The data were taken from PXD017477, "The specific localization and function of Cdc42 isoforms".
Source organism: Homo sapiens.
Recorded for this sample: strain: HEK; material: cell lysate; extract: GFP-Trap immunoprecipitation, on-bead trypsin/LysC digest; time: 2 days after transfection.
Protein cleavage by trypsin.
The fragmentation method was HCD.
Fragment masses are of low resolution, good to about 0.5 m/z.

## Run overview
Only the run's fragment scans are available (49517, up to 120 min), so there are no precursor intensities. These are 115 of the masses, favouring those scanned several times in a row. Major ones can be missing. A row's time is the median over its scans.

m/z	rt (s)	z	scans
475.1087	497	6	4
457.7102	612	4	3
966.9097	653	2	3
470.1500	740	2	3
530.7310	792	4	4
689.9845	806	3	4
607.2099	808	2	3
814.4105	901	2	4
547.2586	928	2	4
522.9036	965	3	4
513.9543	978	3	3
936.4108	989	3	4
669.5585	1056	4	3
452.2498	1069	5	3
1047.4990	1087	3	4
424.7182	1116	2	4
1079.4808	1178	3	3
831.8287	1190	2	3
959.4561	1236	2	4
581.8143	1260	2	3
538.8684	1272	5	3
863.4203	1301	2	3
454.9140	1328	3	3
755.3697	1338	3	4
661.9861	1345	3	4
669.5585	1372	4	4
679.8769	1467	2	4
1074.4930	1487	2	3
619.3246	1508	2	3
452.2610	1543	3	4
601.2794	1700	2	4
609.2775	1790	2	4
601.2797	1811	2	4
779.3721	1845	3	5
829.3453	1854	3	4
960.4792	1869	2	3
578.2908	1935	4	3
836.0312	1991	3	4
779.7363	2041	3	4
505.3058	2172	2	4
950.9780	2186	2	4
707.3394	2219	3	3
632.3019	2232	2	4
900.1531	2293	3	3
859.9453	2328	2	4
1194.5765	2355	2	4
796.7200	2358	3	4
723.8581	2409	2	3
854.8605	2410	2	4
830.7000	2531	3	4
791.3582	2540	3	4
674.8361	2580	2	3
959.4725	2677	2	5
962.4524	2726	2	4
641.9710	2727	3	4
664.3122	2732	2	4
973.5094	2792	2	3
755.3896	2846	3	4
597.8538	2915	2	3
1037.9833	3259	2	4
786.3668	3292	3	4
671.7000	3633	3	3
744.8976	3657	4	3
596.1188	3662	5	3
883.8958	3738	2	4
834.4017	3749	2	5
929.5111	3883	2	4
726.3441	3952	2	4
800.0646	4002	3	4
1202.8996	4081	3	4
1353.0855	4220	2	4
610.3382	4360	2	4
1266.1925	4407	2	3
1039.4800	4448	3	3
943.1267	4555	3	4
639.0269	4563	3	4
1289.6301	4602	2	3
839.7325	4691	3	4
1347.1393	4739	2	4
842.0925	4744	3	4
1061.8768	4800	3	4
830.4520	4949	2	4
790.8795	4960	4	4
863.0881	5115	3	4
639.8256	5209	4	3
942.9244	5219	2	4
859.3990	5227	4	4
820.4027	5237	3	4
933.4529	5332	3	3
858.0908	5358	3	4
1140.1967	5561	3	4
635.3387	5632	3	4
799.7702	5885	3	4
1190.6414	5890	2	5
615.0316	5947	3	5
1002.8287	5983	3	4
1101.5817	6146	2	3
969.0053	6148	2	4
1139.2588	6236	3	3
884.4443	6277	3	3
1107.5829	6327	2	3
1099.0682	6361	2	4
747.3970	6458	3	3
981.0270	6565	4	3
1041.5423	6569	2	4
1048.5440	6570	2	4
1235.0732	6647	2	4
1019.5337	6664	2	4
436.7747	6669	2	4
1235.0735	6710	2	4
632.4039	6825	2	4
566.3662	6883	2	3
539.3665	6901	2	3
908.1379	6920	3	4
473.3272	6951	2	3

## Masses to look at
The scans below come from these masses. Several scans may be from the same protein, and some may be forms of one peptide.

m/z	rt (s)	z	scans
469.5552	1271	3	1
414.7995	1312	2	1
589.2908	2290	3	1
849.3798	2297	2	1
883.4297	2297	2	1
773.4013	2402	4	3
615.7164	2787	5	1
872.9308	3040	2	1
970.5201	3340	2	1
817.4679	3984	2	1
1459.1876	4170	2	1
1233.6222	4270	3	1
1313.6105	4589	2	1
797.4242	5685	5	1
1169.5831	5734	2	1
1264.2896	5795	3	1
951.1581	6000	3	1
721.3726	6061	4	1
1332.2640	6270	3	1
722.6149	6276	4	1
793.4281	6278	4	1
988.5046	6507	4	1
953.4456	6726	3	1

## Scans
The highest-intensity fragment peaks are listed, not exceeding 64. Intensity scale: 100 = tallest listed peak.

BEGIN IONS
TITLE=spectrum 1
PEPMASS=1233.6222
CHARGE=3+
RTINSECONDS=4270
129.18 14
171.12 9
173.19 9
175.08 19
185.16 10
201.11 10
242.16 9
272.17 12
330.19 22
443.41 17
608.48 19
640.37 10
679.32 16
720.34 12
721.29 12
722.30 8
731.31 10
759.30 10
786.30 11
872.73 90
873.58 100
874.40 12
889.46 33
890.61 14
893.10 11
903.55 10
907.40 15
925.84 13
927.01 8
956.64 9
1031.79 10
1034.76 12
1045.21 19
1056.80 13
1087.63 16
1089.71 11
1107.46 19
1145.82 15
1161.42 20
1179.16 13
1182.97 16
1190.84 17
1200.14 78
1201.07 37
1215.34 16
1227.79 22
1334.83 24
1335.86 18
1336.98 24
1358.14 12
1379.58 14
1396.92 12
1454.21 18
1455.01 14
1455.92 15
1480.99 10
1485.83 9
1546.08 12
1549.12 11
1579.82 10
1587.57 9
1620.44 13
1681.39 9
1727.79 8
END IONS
Interpretation: TVEIVHIDIADRSQVEPADYKADEDPALFQSVK (0.90)
Protein: Phosphatidylinositol transfer protein beta isoform (PITPNB, P48739)
Fragment ions: y5 = 608.48 | y6 = 721.29 | y8 = 889.46 | y32^3 = 1200.14 | b2 = 201.11 | b3 = 330.19 | b6 = 679.32 | b8 = 907.40 | b16^2 = 903.55 | b19^2 = 1045.21 | b21^2 = 1190.84 | b28^2 = 1546.08 | b31^2 = 1727.79 | y1-H2O = 129.18 | a2 = 173.19 | y25^2 or b25-H2O^2 = 1396.92 | y26^2 or b26^2 = 1454.21 | precursor-H2O^3 = 1227.79 | y8 iso1 = 890.61

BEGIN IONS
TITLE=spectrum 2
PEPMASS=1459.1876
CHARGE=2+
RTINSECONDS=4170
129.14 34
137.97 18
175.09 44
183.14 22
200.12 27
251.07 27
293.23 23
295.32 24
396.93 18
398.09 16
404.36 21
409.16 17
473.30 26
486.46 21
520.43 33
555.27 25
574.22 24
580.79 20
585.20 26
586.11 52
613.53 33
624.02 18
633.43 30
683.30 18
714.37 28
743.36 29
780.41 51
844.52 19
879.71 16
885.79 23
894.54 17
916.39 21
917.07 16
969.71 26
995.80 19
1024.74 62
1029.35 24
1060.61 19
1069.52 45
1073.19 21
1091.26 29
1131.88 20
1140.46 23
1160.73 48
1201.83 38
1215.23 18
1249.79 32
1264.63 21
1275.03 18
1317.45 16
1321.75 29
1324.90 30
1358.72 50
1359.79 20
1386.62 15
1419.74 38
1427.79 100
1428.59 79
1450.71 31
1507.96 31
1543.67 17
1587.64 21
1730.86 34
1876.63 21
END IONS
Interpretation: YKVEYPIMYSTDPENGHIFNCIQR (0.90)
Protein: Glutathione S-transferase 3, mitochondrial (MGST3, O14880)
Fragment ions: y1 = 175.09 | y5 = 633.43 | y10 = 1201.83 | y12 = 1427.79 | y12^2 = 714.37 | y15 = 1730.86 | b4 = 520.43 | b5 = 683.30 | b8 = 1024.74 | b13 = 1587.64 | b11-NH3 = 1358.72 | y6 or b6 = 780.41 | y18-H2O^2 or b18-H2O^2 = 1060.61 | b11-NH3 iso1 = 1359.79

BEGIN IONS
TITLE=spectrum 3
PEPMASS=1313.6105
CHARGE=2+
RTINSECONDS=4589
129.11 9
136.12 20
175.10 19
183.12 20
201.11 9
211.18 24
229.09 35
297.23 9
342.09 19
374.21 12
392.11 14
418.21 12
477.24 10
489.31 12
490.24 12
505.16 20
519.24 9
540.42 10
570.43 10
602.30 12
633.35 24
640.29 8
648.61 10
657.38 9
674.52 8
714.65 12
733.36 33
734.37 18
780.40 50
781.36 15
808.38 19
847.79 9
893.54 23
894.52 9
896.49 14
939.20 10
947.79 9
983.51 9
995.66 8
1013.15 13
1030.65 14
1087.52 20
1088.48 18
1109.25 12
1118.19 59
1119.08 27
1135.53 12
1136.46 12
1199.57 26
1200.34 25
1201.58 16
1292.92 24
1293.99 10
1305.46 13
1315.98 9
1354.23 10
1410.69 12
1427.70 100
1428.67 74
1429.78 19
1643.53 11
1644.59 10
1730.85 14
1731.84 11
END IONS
Compared with scan 2, this peptide measures about 291.15 Da lighter. Shared peaks include scan 2's y1, y5, y10, y12, y12^2 and y15. Shifted by that mass: that scan's b4 to 229.09 (b2 here), b5 to 392.11 (b3 here), b8 to 733.36 (b6 here).
Interpretation: VEYPIMYSTDPENGHIFNCIQR (0.90)
Protein: Glutathione S-transferase 3, mitochondrial (MGST3, O14880)
Fragment ions: y1 = 175.10 | y4 = 519.24 | y5 = 633.35 | y6 = 780.40 | y7 = 893.54 | y8 = 1030.65 | y9 = 1087.52 | y10 = 1201.58 | y12 = 1427.70 | y12^2 = 714.65 | y15 = 1730.85 | y17^2 = 1013.15 | y19^2 = 1118.19 | b2 = 229.09 | b3 = 392.11 | b4 = 489.31 | b5 = 602.30 | b6 = 733.36 | b7 = 896.49 | b8 = 983.51 | b10 = 1199.57 | y12-NH3 = 1410.69 | b2-H2O = 211.18 | b3-H2O = 374.21 | a2 = 201.11 | Imm-Y = 136.12 | b6 iso1 = 734.37 | y6 iso1 = 781.36 | y7 iso1 = 894.52 | y12 iso1 = 1428.67 | y15 iso1 = 1731.84

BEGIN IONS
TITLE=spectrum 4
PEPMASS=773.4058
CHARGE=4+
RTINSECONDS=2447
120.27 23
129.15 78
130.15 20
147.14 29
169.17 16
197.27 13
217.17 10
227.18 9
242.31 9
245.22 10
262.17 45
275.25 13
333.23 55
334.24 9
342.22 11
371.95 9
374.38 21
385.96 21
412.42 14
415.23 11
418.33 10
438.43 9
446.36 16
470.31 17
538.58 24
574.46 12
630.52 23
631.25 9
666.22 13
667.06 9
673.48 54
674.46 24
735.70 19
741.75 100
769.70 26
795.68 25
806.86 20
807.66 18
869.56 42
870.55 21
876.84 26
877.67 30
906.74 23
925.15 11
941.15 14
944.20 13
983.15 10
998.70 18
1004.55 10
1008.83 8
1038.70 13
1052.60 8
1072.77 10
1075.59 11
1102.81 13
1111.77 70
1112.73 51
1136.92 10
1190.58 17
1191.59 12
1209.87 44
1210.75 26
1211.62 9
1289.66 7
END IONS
Interpretation: ARIQQDTGIPEEDQELLQEAGLALIPDK (0.80)
Fragment ions: y1 = 147.14 | y2 = 262.17 | y7 = 769.70 | y22^2 = 1190.58 | y1-H2O = 129.15 | y2-NH3 = 245.22 | y3-NH3 = 342.22 | a10 = 1052.60

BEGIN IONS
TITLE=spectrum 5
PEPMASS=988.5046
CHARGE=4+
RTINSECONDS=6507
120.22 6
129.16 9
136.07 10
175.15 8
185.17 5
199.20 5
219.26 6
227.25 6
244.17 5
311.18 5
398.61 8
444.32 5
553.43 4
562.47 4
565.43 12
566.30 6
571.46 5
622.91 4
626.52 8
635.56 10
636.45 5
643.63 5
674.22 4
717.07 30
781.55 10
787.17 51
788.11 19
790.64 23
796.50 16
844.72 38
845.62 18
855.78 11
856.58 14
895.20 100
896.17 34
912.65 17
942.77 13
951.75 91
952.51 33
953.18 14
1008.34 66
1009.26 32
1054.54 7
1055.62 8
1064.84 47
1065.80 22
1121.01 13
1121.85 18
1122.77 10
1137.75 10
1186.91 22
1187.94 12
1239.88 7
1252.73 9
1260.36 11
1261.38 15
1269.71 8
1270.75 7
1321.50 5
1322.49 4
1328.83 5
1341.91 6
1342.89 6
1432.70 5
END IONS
Interpretation: FAAQAAHQGTASQYFMLLLLTDGAVTDVEATREAVVR (0.99)
Protein: Copine-1 (CPNE1, Q99829)
Fragment ions: y1 = 175.15 | y4 = 444.32 | y10^2 = 565.43 | y11^2 = 622.91 | y15^2 = 787.17 | y16^2 = 844.72 | y18^2 = 951.75 | y19^2 = 1008.34 | y20^2 = 1064.84 | y22^2 = 1186.91 | y23^2 = 1260.36 | y24^2 = 1341.91 | b2 = 219.26 | b11 = 1054.54 | b12^2 = 571.46 | b13 = 1269.71 | b13^2 = 635.56 | b14 = 1432.70 | b14^2 = 717.07 | b15^2 = 790.64 | b16^2 = 855.78 | b17^2 = 912.65 | y18-H2O^2 = 942.77 | y20-H2O^2 = 1055.62 | b15-H2O^2 = 781.55 | y24^3 or y17^2 = 895.20 | y21^2 or b32-H2O^3 = 1121.01 | Imm-Y = 136.07 | b13 iso1 = 1270.75

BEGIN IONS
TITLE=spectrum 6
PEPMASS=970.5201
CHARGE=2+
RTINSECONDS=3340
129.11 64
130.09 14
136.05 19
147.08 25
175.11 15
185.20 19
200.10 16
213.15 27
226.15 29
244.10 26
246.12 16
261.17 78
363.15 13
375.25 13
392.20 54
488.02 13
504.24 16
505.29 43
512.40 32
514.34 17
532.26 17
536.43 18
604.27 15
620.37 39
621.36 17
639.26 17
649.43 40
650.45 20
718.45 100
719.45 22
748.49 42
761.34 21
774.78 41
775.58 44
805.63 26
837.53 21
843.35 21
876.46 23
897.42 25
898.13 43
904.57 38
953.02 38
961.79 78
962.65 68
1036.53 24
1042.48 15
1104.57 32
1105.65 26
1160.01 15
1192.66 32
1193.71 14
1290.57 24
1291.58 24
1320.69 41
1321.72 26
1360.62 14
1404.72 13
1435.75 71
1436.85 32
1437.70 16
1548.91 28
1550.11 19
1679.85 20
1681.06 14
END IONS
Interpretation: LRLEHVGVSLTDDLMNK (0.99)
Protein: FAST kinase domain-containing protein 5, mitochondrial (FASTKD5, Q7L8L6)
Fragment ions: y1 = 147.08 | y2 = 261.17 | y3 = 392.20 | y4 = 505.29 | y5 = 620.37 | y9 = 1036.53 | y11 = 1192.66 | b4 = 512.40 | b5 = 649.43 | b6 = 748.49 | b7 = 805.63 | b8 = 904.57 | b10 = 1104.57 | b12 = 1320.69 | b13 = 1435.75 | b13^2 = 718.45 | b14 = 1548.91 | b15 = 1679.85 | y1-H2O = 129.11 | y3-NH3 = 375.25 | precursor-H2O^2 = 961.79 | y5 iso1 = 621.36 | b5 iso1 = 650.45 | b10 iso1 = 1105.65 | y11 iso1 = 1193.71 | b12 iso1 = 1321.72 | b13 iso1 = 1436.85

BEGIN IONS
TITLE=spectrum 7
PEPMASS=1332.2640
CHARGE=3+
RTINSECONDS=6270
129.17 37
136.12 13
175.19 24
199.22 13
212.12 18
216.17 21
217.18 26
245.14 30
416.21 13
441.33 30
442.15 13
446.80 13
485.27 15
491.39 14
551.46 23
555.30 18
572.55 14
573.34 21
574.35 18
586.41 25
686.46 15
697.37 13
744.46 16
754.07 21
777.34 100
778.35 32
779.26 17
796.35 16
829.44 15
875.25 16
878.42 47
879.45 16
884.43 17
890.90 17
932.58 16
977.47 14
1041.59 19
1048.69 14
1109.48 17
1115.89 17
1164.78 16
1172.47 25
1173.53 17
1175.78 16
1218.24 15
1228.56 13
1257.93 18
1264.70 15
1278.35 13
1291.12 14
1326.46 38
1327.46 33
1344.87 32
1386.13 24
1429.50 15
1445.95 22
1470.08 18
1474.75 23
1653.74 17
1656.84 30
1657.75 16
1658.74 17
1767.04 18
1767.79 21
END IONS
Interpretation: SQTAEYMQSHVEDFLPFLTNPNTGDMYTPEEFQK (0.99)
Protein: Deubiquitinase OTUD6B (OTUD6B, Q8N6M0)
Fragment ions: y4 = 551.46 | y6 = 777.34 | y7 = 878.42 | y8 = 1041.59 | y9 = 1172.47 | y11 = 1344.87 | y12 = 1445.95 | y14 = 1656.84 | b2 = 216.17 | b13^2 = 754.07 | b14 = 1653.74 | b15 = 1767.04 | b16^2 = 932.58 | y1-H2O = 129.17 | b2-NH3 = 199.22 | Imm-Y = 136.12 | y6 iso1 = 778.35 | y7 iso1 = 879.45 | y9 iso1 = 1173.53 | y14 iso1 = 1657.75

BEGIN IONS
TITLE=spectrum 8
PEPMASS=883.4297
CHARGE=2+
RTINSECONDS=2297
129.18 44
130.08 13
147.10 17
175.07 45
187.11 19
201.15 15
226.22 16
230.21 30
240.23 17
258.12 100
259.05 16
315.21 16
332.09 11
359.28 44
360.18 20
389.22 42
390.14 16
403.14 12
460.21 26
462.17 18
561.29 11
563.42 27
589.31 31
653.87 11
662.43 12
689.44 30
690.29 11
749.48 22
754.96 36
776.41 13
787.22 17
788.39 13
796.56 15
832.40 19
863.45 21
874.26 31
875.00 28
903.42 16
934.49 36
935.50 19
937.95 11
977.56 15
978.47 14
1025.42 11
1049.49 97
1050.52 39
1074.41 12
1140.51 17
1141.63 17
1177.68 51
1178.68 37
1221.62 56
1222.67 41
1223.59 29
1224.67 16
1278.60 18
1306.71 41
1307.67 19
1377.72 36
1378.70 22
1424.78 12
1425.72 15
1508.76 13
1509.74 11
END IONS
Interpretation: AWMAEKDANSVTSSLR (0.99)
Protein: eIF5-mimic protein 1 (BZW2, Q9Y6E2)
Fragment ions: y1 = 175.07 | y4 = 462.17 | y5 = 563.42 | y6 = 662.43 | y7 = 749.48 | y8 = 863.45 | y9 = 934.49 | y10 = 1049.49 | y11 = 1177.68 | y12 = 1306.71 | y12^2 = 653.87 | y13 = 1377.72 | y14 = 1508.76 | y14^2 = 754.96 | b2 = 258.12 | b3 = 389.22 | b4 = 460.21 | b5 = 589.31 | b7 = 832.40 | b8 = 903.42 | b15^2 = 796.56 | b2-H2O = 240.23 | a2 = 230.21 | a5 = 561.29 | y13^2 or a6 = 689.44 | precursor-H2O^2 = 874.26 | b3 iso1 = 390.14 | y9 iso1 = 935.50 | y10 iso1 = 1050.52 | y11 iso1 = 1178.68 | y12 iso1 = 1307.67 | y13 iso1 = 1378.70 | y14 iso1 = 1509.74

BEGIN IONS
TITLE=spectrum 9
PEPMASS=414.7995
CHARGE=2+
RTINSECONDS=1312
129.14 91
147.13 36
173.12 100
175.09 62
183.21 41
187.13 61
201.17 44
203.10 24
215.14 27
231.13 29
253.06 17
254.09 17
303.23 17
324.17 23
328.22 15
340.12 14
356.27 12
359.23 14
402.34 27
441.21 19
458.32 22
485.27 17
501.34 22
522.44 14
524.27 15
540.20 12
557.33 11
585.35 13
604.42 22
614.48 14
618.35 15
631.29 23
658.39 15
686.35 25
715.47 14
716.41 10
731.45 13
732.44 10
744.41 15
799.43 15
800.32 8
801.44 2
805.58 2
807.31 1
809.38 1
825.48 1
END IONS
Interpretation: LTILIKK (0.95)
Protein: TELO2-interacting protein 1 homolog (TTI1, O43156) (or a close relative)
Fragment ions: y1 = 147.13 | y4 = 501.34 | y5 = 614.48 | y6 = 715.47 | b2 = 215.14 | b3 = 328.22 | b4 = 441.21 | y1-H2O = 129.14 | a2 = 187.13

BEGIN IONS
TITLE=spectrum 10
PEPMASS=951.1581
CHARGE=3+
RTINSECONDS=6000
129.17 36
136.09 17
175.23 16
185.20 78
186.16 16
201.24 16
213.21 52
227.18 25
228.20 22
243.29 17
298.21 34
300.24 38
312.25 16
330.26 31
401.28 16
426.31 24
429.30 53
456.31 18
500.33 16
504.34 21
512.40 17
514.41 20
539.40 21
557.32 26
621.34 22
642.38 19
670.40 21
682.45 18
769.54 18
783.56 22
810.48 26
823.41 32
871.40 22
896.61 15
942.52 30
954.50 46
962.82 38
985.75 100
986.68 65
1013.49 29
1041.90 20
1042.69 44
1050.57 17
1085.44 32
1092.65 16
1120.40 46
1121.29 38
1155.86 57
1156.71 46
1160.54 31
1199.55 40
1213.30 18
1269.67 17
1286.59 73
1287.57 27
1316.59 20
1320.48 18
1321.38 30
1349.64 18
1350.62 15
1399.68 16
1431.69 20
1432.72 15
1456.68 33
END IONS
Interpretation: VITDIAGVIPAEKIDGVFAACQSGSFDK (0.90)
Protein: Replication factor C subunit 4 (RFC4, P35249)
Fragment ions: y8 = 871.40 | y9 = 942.52 | y10 = 1013.49 | y11 = 1160.54 | y13 = 1316.59 | y14 = 1431.69 | y19^2 = 985.75 | y22^2 = 1120.40 | y23^2 = 1155.86 | y25^2 = 1269.67 | y26^2 = 1320.48 | b2 = 213.21 | b4 = 429.30 | b7 = 670.40 | b8 = 769.54 | b11 = 1050.57 | y1-H2O = 129.17 | b25-H2O^2 = 1213.30 | a2 = 185.20 | a4 = 401.28 | a5 = 514.41 | a7 = 642.38 | y14 iso1 = 1432.72

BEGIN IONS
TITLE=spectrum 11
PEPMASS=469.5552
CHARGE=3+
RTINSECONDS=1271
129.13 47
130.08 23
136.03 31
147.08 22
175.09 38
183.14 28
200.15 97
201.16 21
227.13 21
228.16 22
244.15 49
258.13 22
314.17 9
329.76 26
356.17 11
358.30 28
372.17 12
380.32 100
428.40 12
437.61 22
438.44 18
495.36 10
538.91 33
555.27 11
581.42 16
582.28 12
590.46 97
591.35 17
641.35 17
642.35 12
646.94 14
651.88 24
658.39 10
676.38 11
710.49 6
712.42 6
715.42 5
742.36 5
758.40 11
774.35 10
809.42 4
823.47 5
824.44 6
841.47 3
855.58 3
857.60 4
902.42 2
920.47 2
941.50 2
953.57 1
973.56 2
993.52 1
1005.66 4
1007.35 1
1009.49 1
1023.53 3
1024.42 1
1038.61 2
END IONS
Interpretation: NLCSDDTPMVRR (0.90)
Protein: Serine/threonine-protein phosphatase 2A 65 kDa regulatory subunit A alpha isoform (PPP2R1A, P30153)
Fragment ions: y1 = 175.09 | y5 = 658.39 | y5^2 = 329.76 | y6^2 = 380.32 | y7^2 = 437.61 | y8^2 = 495.36 | y10^2 = 590.46 | y11^2 = 646.94 | b2 = 228.16 | y5-NH3 = 641.35 | y6-NH3 = 742.36 | y10-H2O^2 = 581.42 | a2 = 200.15 | y2-NH3 or b3-NH3 = 314.17 | y9^2 or b10^2 = 538.91

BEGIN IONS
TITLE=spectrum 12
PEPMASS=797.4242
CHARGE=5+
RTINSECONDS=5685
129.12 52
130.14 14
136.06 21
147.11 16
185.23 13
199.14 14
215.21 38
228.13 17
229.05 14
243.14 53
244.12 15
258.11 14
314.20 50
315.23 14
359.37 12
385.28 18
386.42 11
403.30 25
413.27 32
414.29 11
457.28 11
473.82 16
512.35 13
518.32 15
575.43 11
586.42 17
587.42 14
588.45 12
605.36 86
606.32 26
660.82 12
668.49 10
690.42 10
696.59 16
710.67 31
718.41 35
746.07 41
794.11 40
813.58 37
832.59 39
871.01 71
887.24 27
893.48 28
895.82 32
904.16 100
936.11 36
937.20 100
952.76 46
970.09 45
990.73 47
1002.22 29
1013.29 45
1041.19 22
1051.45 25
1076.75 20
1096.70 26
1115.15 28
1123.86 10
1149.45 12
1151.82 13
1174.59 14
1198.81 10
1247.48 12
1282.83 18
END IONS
Interpretation: LEAVVKDLIDEGHAATQLVNQLHDVVVENNLSDKQK at M+1 (0.80)
Protein: Replication factor C subunit 4 (RFC4, P35249), if the peptide is right
Fragment ions: y1 = 147.11 | y3 = 403.30 | y4 = 518.32 | y5 = 605.36 | y6 = 718.41 | y8^2 = 473.82 | y10 = 1174.59 | y17^2 = 990.73 | y29^3 = 1076.75 | b2 = 243.14 | b3 = 314.20 | b4 = 413.27 | b5 = 512.35 | b10 = 1096.70 | b13^2 = 710.67 | b14^2 = 746.07 | b18^2 = 952.76 | b19^2 = 1002.22 | b19^3 = 668.49 | b24^3 = 871.01 | b25^3 = 904.16 | b26^3 = 937.20 | b27^3 = 970.09 | b28^3 = 1013.29 | y1-H2O = 129.12 | a2 = 215.21 | y3-H2O or a4 = 385.28 | y7 or b23^3 = 832.59 | y20-H2O^2 or y31-H2O^3 = 1151.82 | b4 iso1 = 414.29 | y5 iso1 = 606.32

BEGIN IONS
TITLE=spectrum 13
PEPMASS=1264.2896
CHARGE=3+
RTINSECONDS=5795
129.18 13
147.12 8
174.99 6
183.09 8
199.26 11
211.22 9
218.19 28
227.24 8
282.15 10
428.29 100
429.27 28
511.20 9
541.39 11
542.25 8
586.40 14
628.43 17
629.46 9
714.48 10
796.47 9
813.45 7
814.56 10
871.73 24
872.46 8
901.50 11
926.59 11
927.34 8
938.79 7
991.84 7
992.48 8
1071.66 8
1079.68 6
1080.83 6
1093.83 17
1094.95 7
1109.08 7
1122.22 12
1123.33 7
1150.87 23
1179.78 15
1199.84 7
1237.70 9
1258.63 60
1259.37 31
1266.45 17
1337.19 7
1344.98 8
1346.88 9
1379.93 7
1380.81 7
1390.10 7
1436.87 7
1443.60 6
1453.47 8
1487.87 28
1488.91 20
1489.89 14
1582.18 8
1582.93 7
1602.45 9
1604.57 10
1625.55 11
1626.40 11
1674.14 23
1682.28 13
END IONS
Interpretation: LLDNMAEFFRPTEQDLQHGNSMNSLSSVSLPLAK at M+1 (0.40) / LLDNMAEFFRPTEQDLQ(deam)HGNSMNSLSSVSLPLAK (0.20) / LLDNMAEFFRPTEQ(deam)DLQHGNSMNSLSSVSLPLAK (0.10) / LLDN(deam)MAEFFRPTEQDLQHGNSMNSLSSVSLPLAK (0.05)
Protein: Peroxisomal biogenesis factor 3 (PEX3, P56589), if the peptide is right
Fragment ions for the leading candidate: y1 = 147.12 | y2 = 218.19 | y4 = 428.29 | y5 = 541.39 | y6 = 628.43 | y8 = 814.56 | y9 = 901.50 | y17^2 = 871.73 | y29^2 = 1602.45 | b2 = 227.24 | b10 = 1237.70 | b18^2 = 1093.83 | b19^2 = 1122.22 | b23^2 = 1344.98 | b29^2 = 1625.55 | b30^2 = 1682.28 | y1-H2O = 129.18 | y8-H2O = 796.47 | a2 = 199.26 | y18-H2O^2 or b24^3 = 926.59 | y13 or y25-NH3^2 = 1346.88 | y4 iso1 = 429.27 | y6 iso1 = 629.46

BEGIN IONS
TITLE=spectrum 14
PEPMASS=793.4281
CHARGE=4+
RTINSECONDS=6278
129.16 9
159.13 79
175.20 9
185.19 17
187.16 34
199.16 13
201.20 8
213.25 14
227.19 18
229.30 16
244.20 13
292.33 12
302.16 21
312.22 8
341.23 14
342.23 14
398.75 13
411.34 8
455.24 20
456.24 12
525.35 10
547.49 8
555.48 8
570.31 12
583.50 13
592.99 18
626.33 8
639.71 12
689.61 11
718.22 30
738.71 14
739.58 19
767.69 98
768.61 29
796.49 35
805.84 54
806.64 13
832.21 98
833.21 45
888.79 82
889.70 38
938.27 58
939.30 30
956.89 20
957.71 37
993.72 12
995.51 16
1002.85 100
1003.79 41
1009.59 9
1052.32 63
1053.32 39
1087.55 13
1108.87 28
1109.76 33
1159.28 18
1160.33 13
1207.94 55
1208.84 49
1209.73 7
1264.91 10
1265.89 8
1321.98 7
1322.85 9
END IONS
Interpretation: RLAGPGSTGPGSAVAATSPPRPSTAARPSRPSR (0.90)
Protein: Zinc finger protein 92 homolog (ZFP92, A6NM28)
Fragment ions: y1 = 175.20 | b13 = 1109.76 | b13^2 = 555.48 | b22^2 = 993.72 | b24^2 = 1087.55 | y2-H2O = 244.20 | y3-NH3 = 342.23 | a1 = 129.16 | b3 or y3-H2O = 341.23

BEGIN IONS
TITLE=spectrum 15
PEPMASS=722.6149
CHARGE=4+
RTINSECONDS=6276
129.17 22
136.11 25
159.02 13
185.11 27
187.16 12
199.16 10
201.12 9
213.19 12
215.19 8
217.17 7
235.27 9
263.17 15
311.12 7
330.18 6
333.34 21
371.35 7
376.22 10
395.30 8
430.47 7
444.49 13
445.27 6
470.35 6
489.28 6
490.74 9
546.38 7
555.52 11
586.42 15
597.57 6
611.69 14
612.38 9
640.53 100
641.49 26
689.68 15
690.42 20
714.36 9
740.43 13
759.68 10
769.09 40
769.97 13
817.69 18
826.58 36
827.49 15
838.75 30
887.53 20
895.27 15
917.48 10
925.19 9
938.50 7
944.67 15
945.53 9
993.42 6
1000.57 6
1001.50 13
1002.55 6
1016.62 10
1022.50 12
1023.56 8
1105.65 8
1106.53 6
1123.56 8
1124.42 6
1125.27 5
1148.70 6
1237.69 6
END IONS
Interpretation: FDLLKELYTLDGTVGIECPDYRGNR (0.90)
Protein: FAST kinase domain-containing protein 5, mitochondrial (FASTKD5, Q7L8L6)
Fragment ions: y5^2 = 333.34 | y8^2 = 490.74 | y9^2 = 555.52 | y10^2 = 611.69 | y11^2 = 640.53 | y12^2 = 689.68 | y13^2 = 740.43 | y14^2 = 769.09 | y15^2 = 826.58 | b2 = 263.17 | b3 = 376.22 | b4 = 489.28 | b8 = 1022.50 | b9 = 1123.56 | b9-H2O = 1105.65 | Imm-Y = 136.11 | b8 iso1 = 1023.56 | b9 iso1 = 1124.42

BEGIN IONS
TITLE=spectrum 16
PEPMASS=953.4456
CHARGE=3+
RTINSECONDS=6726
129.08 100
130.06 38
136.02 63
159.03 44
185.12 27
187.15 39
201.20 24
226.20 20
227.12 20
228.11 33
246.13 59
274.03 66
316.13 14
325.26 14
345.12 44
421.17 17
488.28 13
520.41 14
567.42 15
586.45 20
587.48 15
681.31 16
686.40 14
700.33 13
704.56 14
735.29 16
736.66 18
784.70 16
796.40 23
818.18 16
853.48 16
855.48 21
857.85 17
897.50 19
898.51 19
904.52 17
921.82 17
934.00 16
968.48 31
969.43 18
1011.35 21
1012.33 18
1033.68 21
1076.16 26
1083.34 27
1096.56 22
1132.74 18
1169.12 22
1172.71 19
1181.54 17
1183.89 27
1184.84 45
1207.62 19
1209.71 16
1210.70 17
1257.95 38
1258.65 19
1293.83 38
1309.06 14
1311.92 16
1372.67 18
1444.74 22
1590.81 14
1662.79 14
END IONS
Interpretation: SWAFSDTEAAMAFAYLKDGDVMLYR (0.99)
Protein: tRNA (34-2'-O)-methyltransferase regulator WDR6 (WDR6, Q9NNW5)
Fragment ions: y3^2 = 226.20 | y5 = 681.31 | y6 = 796.40 | y7 = 853.48 | y8 = 968.48 | y9 = 1096.56 | y10 = 1209.71 | y11 = 1372.67 | y13 = 1590.81 | y19^2 = 1083.34 | y21^2 = 1183.89 | y22^2 = 1257.95 | b2 = 274.03 | b3 = 345.12 | a2 = 246.13 | Imm-Y = 136.02 | Imm-W = 159.03 | y8 iso1 = 969.43

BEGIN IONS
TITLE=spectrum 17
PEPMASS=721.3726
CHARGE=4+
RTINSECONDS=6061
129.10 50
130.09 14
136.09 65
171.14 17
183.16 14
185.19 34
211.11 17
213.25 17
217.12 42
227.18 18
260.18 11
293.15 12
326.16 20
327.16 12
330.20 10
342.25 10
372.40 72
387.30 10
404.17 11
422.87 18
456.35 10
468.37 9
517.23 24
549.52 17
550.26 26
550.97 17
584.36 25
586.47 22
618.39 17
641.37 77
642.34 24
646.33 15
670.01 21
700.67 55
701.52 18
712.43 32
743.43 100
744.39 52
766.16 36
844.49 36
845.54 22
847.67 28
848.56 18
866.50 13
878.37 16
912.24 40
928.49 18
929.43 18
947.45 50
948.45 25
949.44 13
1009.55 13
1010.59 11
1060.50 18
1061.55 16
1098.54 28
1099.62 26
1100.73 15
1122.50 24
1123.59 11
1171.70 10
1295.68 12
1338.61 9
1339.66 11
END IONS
Interpretation: VLKDVKFPLMLDMYELCTPELQEK (0.90)
Protein: Ubiquitin carboxyl-terminal hydrolase 14 (USP14, P54578)
Fragment ions: y3 = 404.17 | y4 = 517.23 | y5 = 646.33 | y6 = 743.43 | y6^2 = 372.40 | y7 = 844.49 | y7^2 = 422.87 | y8 = 947.45 | y9 = 1060.50 | b2 = 213.25 | b3^2 = 171.14 | b4 = 456.35 | b6^2 = 342.25 | b10 = 1171.70 | b10^2 = 586.47 | b12^2 = 700.67 | b13^2 = 766.16 | b15^2 = 912.24 | y1-H2O = 129.10 | y8-H2O = 929.43 | a2 = 185.19 | b14^2 or y14-H2O^2 = 847.67 | Imm-Y = 136.09 | y6 iso1 = 744.39 | y7 iso1 = 845.54 | y8 iso1 = 948.45

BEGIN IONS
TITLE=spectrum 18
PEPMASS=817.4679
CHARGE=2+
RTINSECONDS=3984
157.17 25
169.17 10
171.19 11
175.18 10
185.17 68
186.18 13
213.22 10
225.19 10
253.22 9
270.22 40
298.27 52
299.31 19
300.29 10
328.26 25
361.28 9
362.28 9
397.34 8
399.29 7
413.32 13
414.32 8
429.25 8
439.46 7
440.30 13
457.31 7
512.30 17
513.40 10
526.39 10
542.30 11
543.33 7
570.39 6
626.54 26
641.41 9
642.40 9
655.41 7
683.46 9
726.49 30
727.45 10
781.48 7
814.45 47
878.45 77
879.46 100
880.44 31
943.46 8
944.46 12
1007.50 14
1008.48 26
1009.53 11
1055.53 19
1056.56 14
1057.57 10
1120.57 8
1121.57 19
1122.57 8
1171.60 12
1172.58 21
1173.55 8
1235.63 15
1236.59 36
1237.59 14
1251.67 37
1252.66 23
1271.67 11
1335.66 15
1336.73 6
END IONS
Interpretation: LNADVLKTAEKLYR (0.85)
Protein: GTPase-activating protein and VPS9 domain-containing protein 1 (GAPVD1, Q14C86)
Fragment ions: y1 = 175.18 | y7 = 880.44 | y8 = 1008.48 | y9 = 1121.57 | y11 = 1335.66 | b6 = 626.54 | b10 = 1055.53 | y1-H2O = 157.17 | y8 iso1 = 1009.53 | b10 iso1 = 1056.56 | y9 iso1 = 1122.57 | y11 iso1 = 1336.73

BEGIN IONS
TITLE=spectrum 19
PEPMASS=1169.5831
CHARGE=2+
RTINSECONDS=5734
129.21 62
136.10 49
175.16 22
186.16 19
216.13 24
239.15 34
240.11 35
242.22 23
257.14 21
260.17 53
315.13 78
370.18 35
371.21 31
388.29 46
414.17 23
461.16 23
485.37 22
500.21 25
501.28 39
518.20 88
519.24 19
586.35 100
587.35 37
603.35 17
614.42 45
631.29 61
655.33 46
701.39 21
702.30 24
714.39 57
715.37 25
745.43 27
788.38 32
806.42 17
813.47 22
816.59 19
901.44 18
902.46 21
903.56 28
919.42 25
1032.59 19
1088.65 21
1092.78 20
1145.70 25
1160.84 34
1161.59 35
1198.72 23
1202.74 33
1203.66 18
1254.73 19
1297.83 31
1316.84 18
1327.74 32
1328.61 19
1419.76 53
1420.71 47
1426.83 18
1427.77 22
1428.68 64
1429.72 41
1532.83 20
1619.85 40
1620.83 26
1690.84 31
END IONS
Interpretation: QGEYGLASICNGGGGASAMLIQKL (0.90)
Protein: Acetyl-CoA acetyltransferase, mitochondrial (ACAT1, P24752)
Fragment ions: y2 = 260.17 | y3 = 388.29 | y4 = 501.28 | y5 = 614.42 | y6 = 745.43 | y7 = 816.59 | y8 = 903.56 | y11 = 1088.65 | y12 = 1145.70 | y13 = 1202.74 | y14 = 1316.84 | y15 = 1419.76 | y16 = 1532.83 | y17 = 1619.85 | y18 = 1690.84 | b2 = 186.16 | b3 = 315.13 | b8 = 806.42 | b9 = 919.42 | y2-H2O = 242.22 | y3-H2O = 370.18 | b4-NH3 = 461.16 | b5-NH3 = 518.20 | b6-NH3 = 631.29 | b7-H2O = 701.39 | b7-NH3 = 702.30 | b8-H2O = 788.38 | b9-H2O = 901.44 | b9-NH3 = 902.46 | precursor-H2O^2 = 1160.84 | Imm-Y = 136.10 | b5-NH3 iso1 = 519.24 | y13 iso1 = 1203.66 | y15 iso1 = 1420.71 | y17 iso1 = 1620.83

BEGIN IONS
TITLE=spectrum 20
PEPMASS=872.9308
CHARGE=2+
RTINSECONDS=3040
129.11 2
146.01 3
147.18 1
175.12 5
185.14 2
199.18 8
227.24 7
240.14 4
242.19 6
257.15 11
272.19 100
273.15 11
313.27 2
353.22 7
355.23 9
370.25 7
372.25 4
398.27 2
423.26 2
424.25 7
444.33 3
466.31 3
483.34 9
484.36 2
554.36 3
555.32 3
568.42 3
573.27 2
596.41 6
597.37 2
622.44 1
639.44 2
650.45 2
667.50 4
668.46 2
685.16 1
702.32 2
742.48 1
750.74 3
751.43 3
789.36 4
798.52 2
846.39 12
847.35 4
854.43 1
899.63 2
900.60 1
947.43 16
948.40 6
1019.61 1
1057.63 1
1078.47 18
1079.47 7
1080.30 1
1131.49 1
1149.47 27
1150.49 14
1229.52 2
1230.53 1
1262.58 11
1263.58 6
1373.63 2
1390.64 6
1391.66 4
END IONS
Interpretation: LLQQLAMTGSEEGDPR (0.99)
Protein: GTPase-activating protein and VPS9 domain-containing protein 1 (GAPVD1, Q14C86)
Fragment ions: y1 = 175.12 | y2 = 272.19 | y4 = 444.33 | y5 = 573.27 | y6 = 702.32 | y7 = 789.36 | y8 = 846.39 | y9 = 947.43 | y10 = 1078.47 | y11 = 1149.47 | y12 = 1262.58 | y13 = 1390.64 | b2 = 227.24 | b3 = 355.23 | b4 = 483.34 | b5 = 596.41 | b6 = 667.50 | b7 = 798.52 | y3-NH3 = 370.25 | y11-H2O = 1131.49 | b4-NH3 = 466.31 | b6-NH3 = 650.45 | a2 = 199.18 | a5 = 568.42 | b4 iso1 = 484.36 | b5 iso1 = 597.37 | b6 iso1 = 668.46 | y8 iso1 = 847.35 | y9 iso1 = 948.40 | y10 iso1 = 1079.47 | y11 iso1 = 1150.49 | y12 iso1 = 1263.58 | y13 iso1 = 1391.66

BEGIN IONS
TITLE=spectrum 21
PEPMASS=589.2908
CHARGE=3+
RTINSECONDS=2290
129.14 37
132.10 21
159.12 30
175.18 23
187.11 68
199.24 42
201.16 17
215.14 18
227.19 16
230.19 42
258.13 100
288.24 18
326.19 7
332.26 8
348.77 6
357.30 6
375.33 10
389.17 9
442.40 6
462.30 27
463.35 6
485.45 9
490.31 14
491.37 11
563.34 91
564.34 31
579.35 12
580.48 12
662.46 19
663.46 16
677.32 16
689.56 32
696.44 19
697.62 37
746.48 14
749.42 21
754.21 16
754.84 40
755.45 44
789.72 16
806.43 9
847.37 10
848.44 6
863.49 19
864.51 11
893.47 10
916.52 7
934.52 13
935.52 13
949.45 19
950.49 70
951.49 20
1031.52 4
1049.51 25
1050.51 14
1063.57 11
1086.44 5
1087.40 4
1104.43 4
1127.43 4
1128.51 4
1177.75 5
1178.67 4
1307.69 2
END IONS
The same neutral mass as scan 8, in a different charge state and at about the same time. Shared peaks include scan 8's y5, y6, y7, y8, y9, y10, y11 and y14^2.
Interpretation: AWMAEKDANSVTSSLR (0.99)
Protein: eIF5-mimic protein 1 (BZW2, Q9Y6E2)
Fragment ions: y1 = 175.18 | y2 = 288.24 | y3 = 375.33 | y4 = 462.30 | y5 = 563.34 | y6 = 662.46 | y7 = 749.42 | y8 = 863.49 | y9 = 934.52 | y10 = 1049.51 | y11 = 1177.75 | y13^2 = 689.56 | y14^2 = 754.84 | b2 = 258.13 | b3 = 389.17 | b10 = 1104.43 | b13^2 = 696.44 | y3-H2O = 357.30 | y9-H2O = 916.52 | y10-H2O = 1031.52 | y11-H2O^2 = 580.48 | b10-H2O = 1086.44 | a2 = 230.19 | Imm-W = 159.12 | y4 iso1 = 463.35 | y5 iso1 = 564.34 | y8 iso1 = 864.51 | y10 iso1 = 1050.51 | b10-H2O iso1 = 1087.40 | y11 iso1 = 1178.67

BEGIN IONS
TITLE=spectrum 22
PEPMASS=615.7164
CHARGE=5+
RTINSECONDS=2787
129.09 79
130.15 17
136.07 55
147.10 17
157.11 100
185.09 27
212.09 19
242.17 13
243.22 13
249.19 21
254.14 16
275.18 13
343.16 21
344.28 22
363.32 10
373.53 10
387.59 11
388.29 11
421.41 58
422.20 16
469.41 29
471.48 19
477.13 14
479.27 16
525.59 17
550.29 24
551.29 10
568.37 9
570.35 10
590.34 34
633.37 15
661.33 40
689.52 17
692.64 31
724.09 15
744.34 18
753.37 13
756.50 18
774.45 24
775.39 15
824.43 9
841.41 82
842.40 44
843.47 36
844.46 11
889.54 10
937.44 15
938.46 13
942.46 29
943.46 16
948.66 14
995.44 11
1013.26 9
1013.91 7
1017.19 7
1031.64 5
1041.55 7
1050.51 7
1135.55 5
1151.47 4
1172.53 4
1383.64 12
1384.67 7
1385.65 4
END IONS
Interpretation: ALSDHHIYLEGTLLKPNMVTPGHACTQK (0.90)
Protein: Fructose-bisphosphate aldolase A (ALDOA, P04075)
Fragment ions: y1 = 147.10 | y2 = 275.18 | y4 = 479.27 | y5 = 550.29 | y6^2 = 344.28 | y7 = 744.34 | y8 = 841.41 | y8^2 = 421.41 | y9 = 942.46 | y10 = 1041.55 | y11 = 1172.53 | y13 = 1383.64 | y13^2 = 692.64 | y14^2 = 756.50 | y18^2 = 948.66 | y19^2 = 1013.26 | b2 = 185.09 | b6 = 661.33 | b7 = 774.45 | b8 = 937.44 | b8^2 = 469.41 | b9 = 1050.51 | b10^2 = 590.34 | y1-H2O = 129.09 | y8-NH3 = 824.43 | b3-H2O = 254.14 | a2 = 157.11 | Imm-Y = 136.07 | y5 iso1 = 551.29 | b7 iso1 = 775.39 | y8 iso1 = 842.40 | y9 iso1 = 943.46 | y13 iso1 = 1384.67

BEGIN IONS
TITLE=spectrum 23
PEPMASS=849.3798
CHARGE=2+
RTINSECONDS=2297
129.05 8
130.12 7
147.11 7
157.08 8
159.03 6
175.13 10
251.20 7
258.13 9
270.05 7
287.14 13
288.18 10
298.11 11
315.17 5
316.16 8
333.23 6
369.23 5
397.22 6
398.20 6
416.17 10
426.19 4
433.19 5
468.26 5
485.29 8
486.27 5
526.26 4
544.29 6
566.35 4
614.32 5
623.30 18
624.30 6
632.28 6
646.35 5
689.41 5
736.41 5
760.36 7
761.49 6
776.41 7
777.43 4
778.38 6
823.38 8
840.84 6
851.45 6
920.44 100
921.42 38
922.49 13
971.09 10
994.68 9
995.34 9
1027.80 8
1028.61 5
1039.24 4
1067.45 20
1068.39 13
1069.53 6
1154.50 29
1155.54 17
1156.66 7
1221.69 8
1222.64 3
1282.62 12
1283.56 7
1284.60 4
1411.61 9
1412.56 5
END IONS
Interpretation: TGQEQSFPSLGSCNSR (0.90)
Protein: tRNA (32-2'-O)-methyltransferase regulator THADA (THADA, Q6YHU6)
Fragment ions: y1 = 175.13 | y5 = 566.35 | y6 = 623.30 | y7 = 736.41 | y8 = 823.38 | y9 = 920.44 | y10 = 1067.45 | y11 = 1154.50 | y12 = 1282.62 | y13 = 1411.61 | b2 = 159.03 | b3 = 287.14 | b4 = 416.17 | b5 = 544.29 | b7 = 778.38 | y1-H2O = 157.08 | b3-NH3 = 270.05 | b5-H2O = 526.26 | b6-NH3 = 614.32 | b7-H2O = 760.36 | y6 iso1 = 624.30 | y9 iso1 = 921.42 | y10 iso1 = 1068.39 | y11 iso1 = 1155.54 | y12 iso1 = 1283.56 | y13 iso1 = 1412.56

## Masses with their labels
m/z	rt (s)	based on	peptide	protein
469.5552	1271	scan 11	NLCSDDTPMVRR	PPP2R1A
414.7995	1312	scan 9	LTILIKK	TTI1 (or a close relative)
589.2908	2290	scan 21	AWMAEKDANSVTSSLR	BZW2
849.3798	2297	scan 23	TGQEQSFPSLGSCNSR	THADA
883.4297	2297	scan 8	AWMAEKDANSVTSSLR	BZW2
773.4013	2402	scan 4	ARIQQDTGIPEEDQELLQEAGLALIPDK (uncertain)	-
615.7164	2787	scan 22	ALSDHHIYLEGTLLKPNMVTPGHACTQK	ALDOA
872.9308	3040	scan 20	LLQQLAMTGSEEGDPR	GAPVD1
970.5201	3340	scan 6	LRLEHVGVSLTDDLMNK	FASTKD5
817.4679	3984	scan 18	LNADVLKTAEKLYR	GAPVD1
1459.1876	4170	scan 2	YKVEYPIMYSTDPENGHIFNCIQR	MGST3
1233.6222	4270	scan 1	TVEIVHIDIADRSQVEPADYKADEDPALFQSVK	PITPNB
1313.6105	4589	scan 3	VEYPIMYSTDPENGHIFNCIQR	MGST3
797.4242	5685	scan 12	LEAVVKDLIDEGHAATQLVNQLHDVVVENNLSDKQK at M+1 (uncertain)	RFC4, if the peptide is right
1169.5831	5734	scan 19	QGEYGLASICNGGGGASAMLIQKL	ACAT1
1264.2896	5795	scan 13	LLDNMAEFFRPTEQDLQHGNSMNSLSSVSLPLAK at M+1 (only a guess)	PEX3, if the peptide is right
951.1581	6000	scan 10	VITDIAGVIPAEKIDGVFAACQSGSFDK	RFC4
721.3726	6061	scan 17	VLKDVKFPLMLDMYELCTPELQEK	USP14
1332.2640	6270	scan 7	SQTAEYMQSHVEDFLPFLTNPNTGDMYTPEEFQK	OTUD6B
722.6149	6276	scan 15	FDLLKELYTLDGTVGIECPDYRGNR	FASTKD5
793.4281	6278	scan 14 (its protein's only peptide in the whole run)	RLAGPGSTGPGSAVAATSPPRPSTAARPSRPSR	ZFP92 (rests on one peptide)
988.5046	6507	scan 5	FAAQAAHQGTASQYFMLLLLTDGAVTDVEATREAVVR	CPNE1
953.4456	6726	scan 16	SWAFSDTEAAMAFAYLKDGDVMLYR	WDR6

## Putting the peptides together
- Scans 2 and 3: 2 peptides of Glutathione S-transferase 3, mitochondrial (MGST3, O14880). These scans cover residues 36-59 of its 152 residues.
- Scans 6 and 15: 2 peptides of FAST kinase domain-containing protein 5, mitochondrial (FASTKD5, Q7L8L6). These scans cover residues 508-532 and 616-632 of its 764 residues.
- Scans 18 and 20: 2 peptides of GTPase-activating protein and VPS9 domain-containing protein 1 (GAPVD1, Q14C86). These scans cover residues 30-43 and 347-362 of its 1478 residues.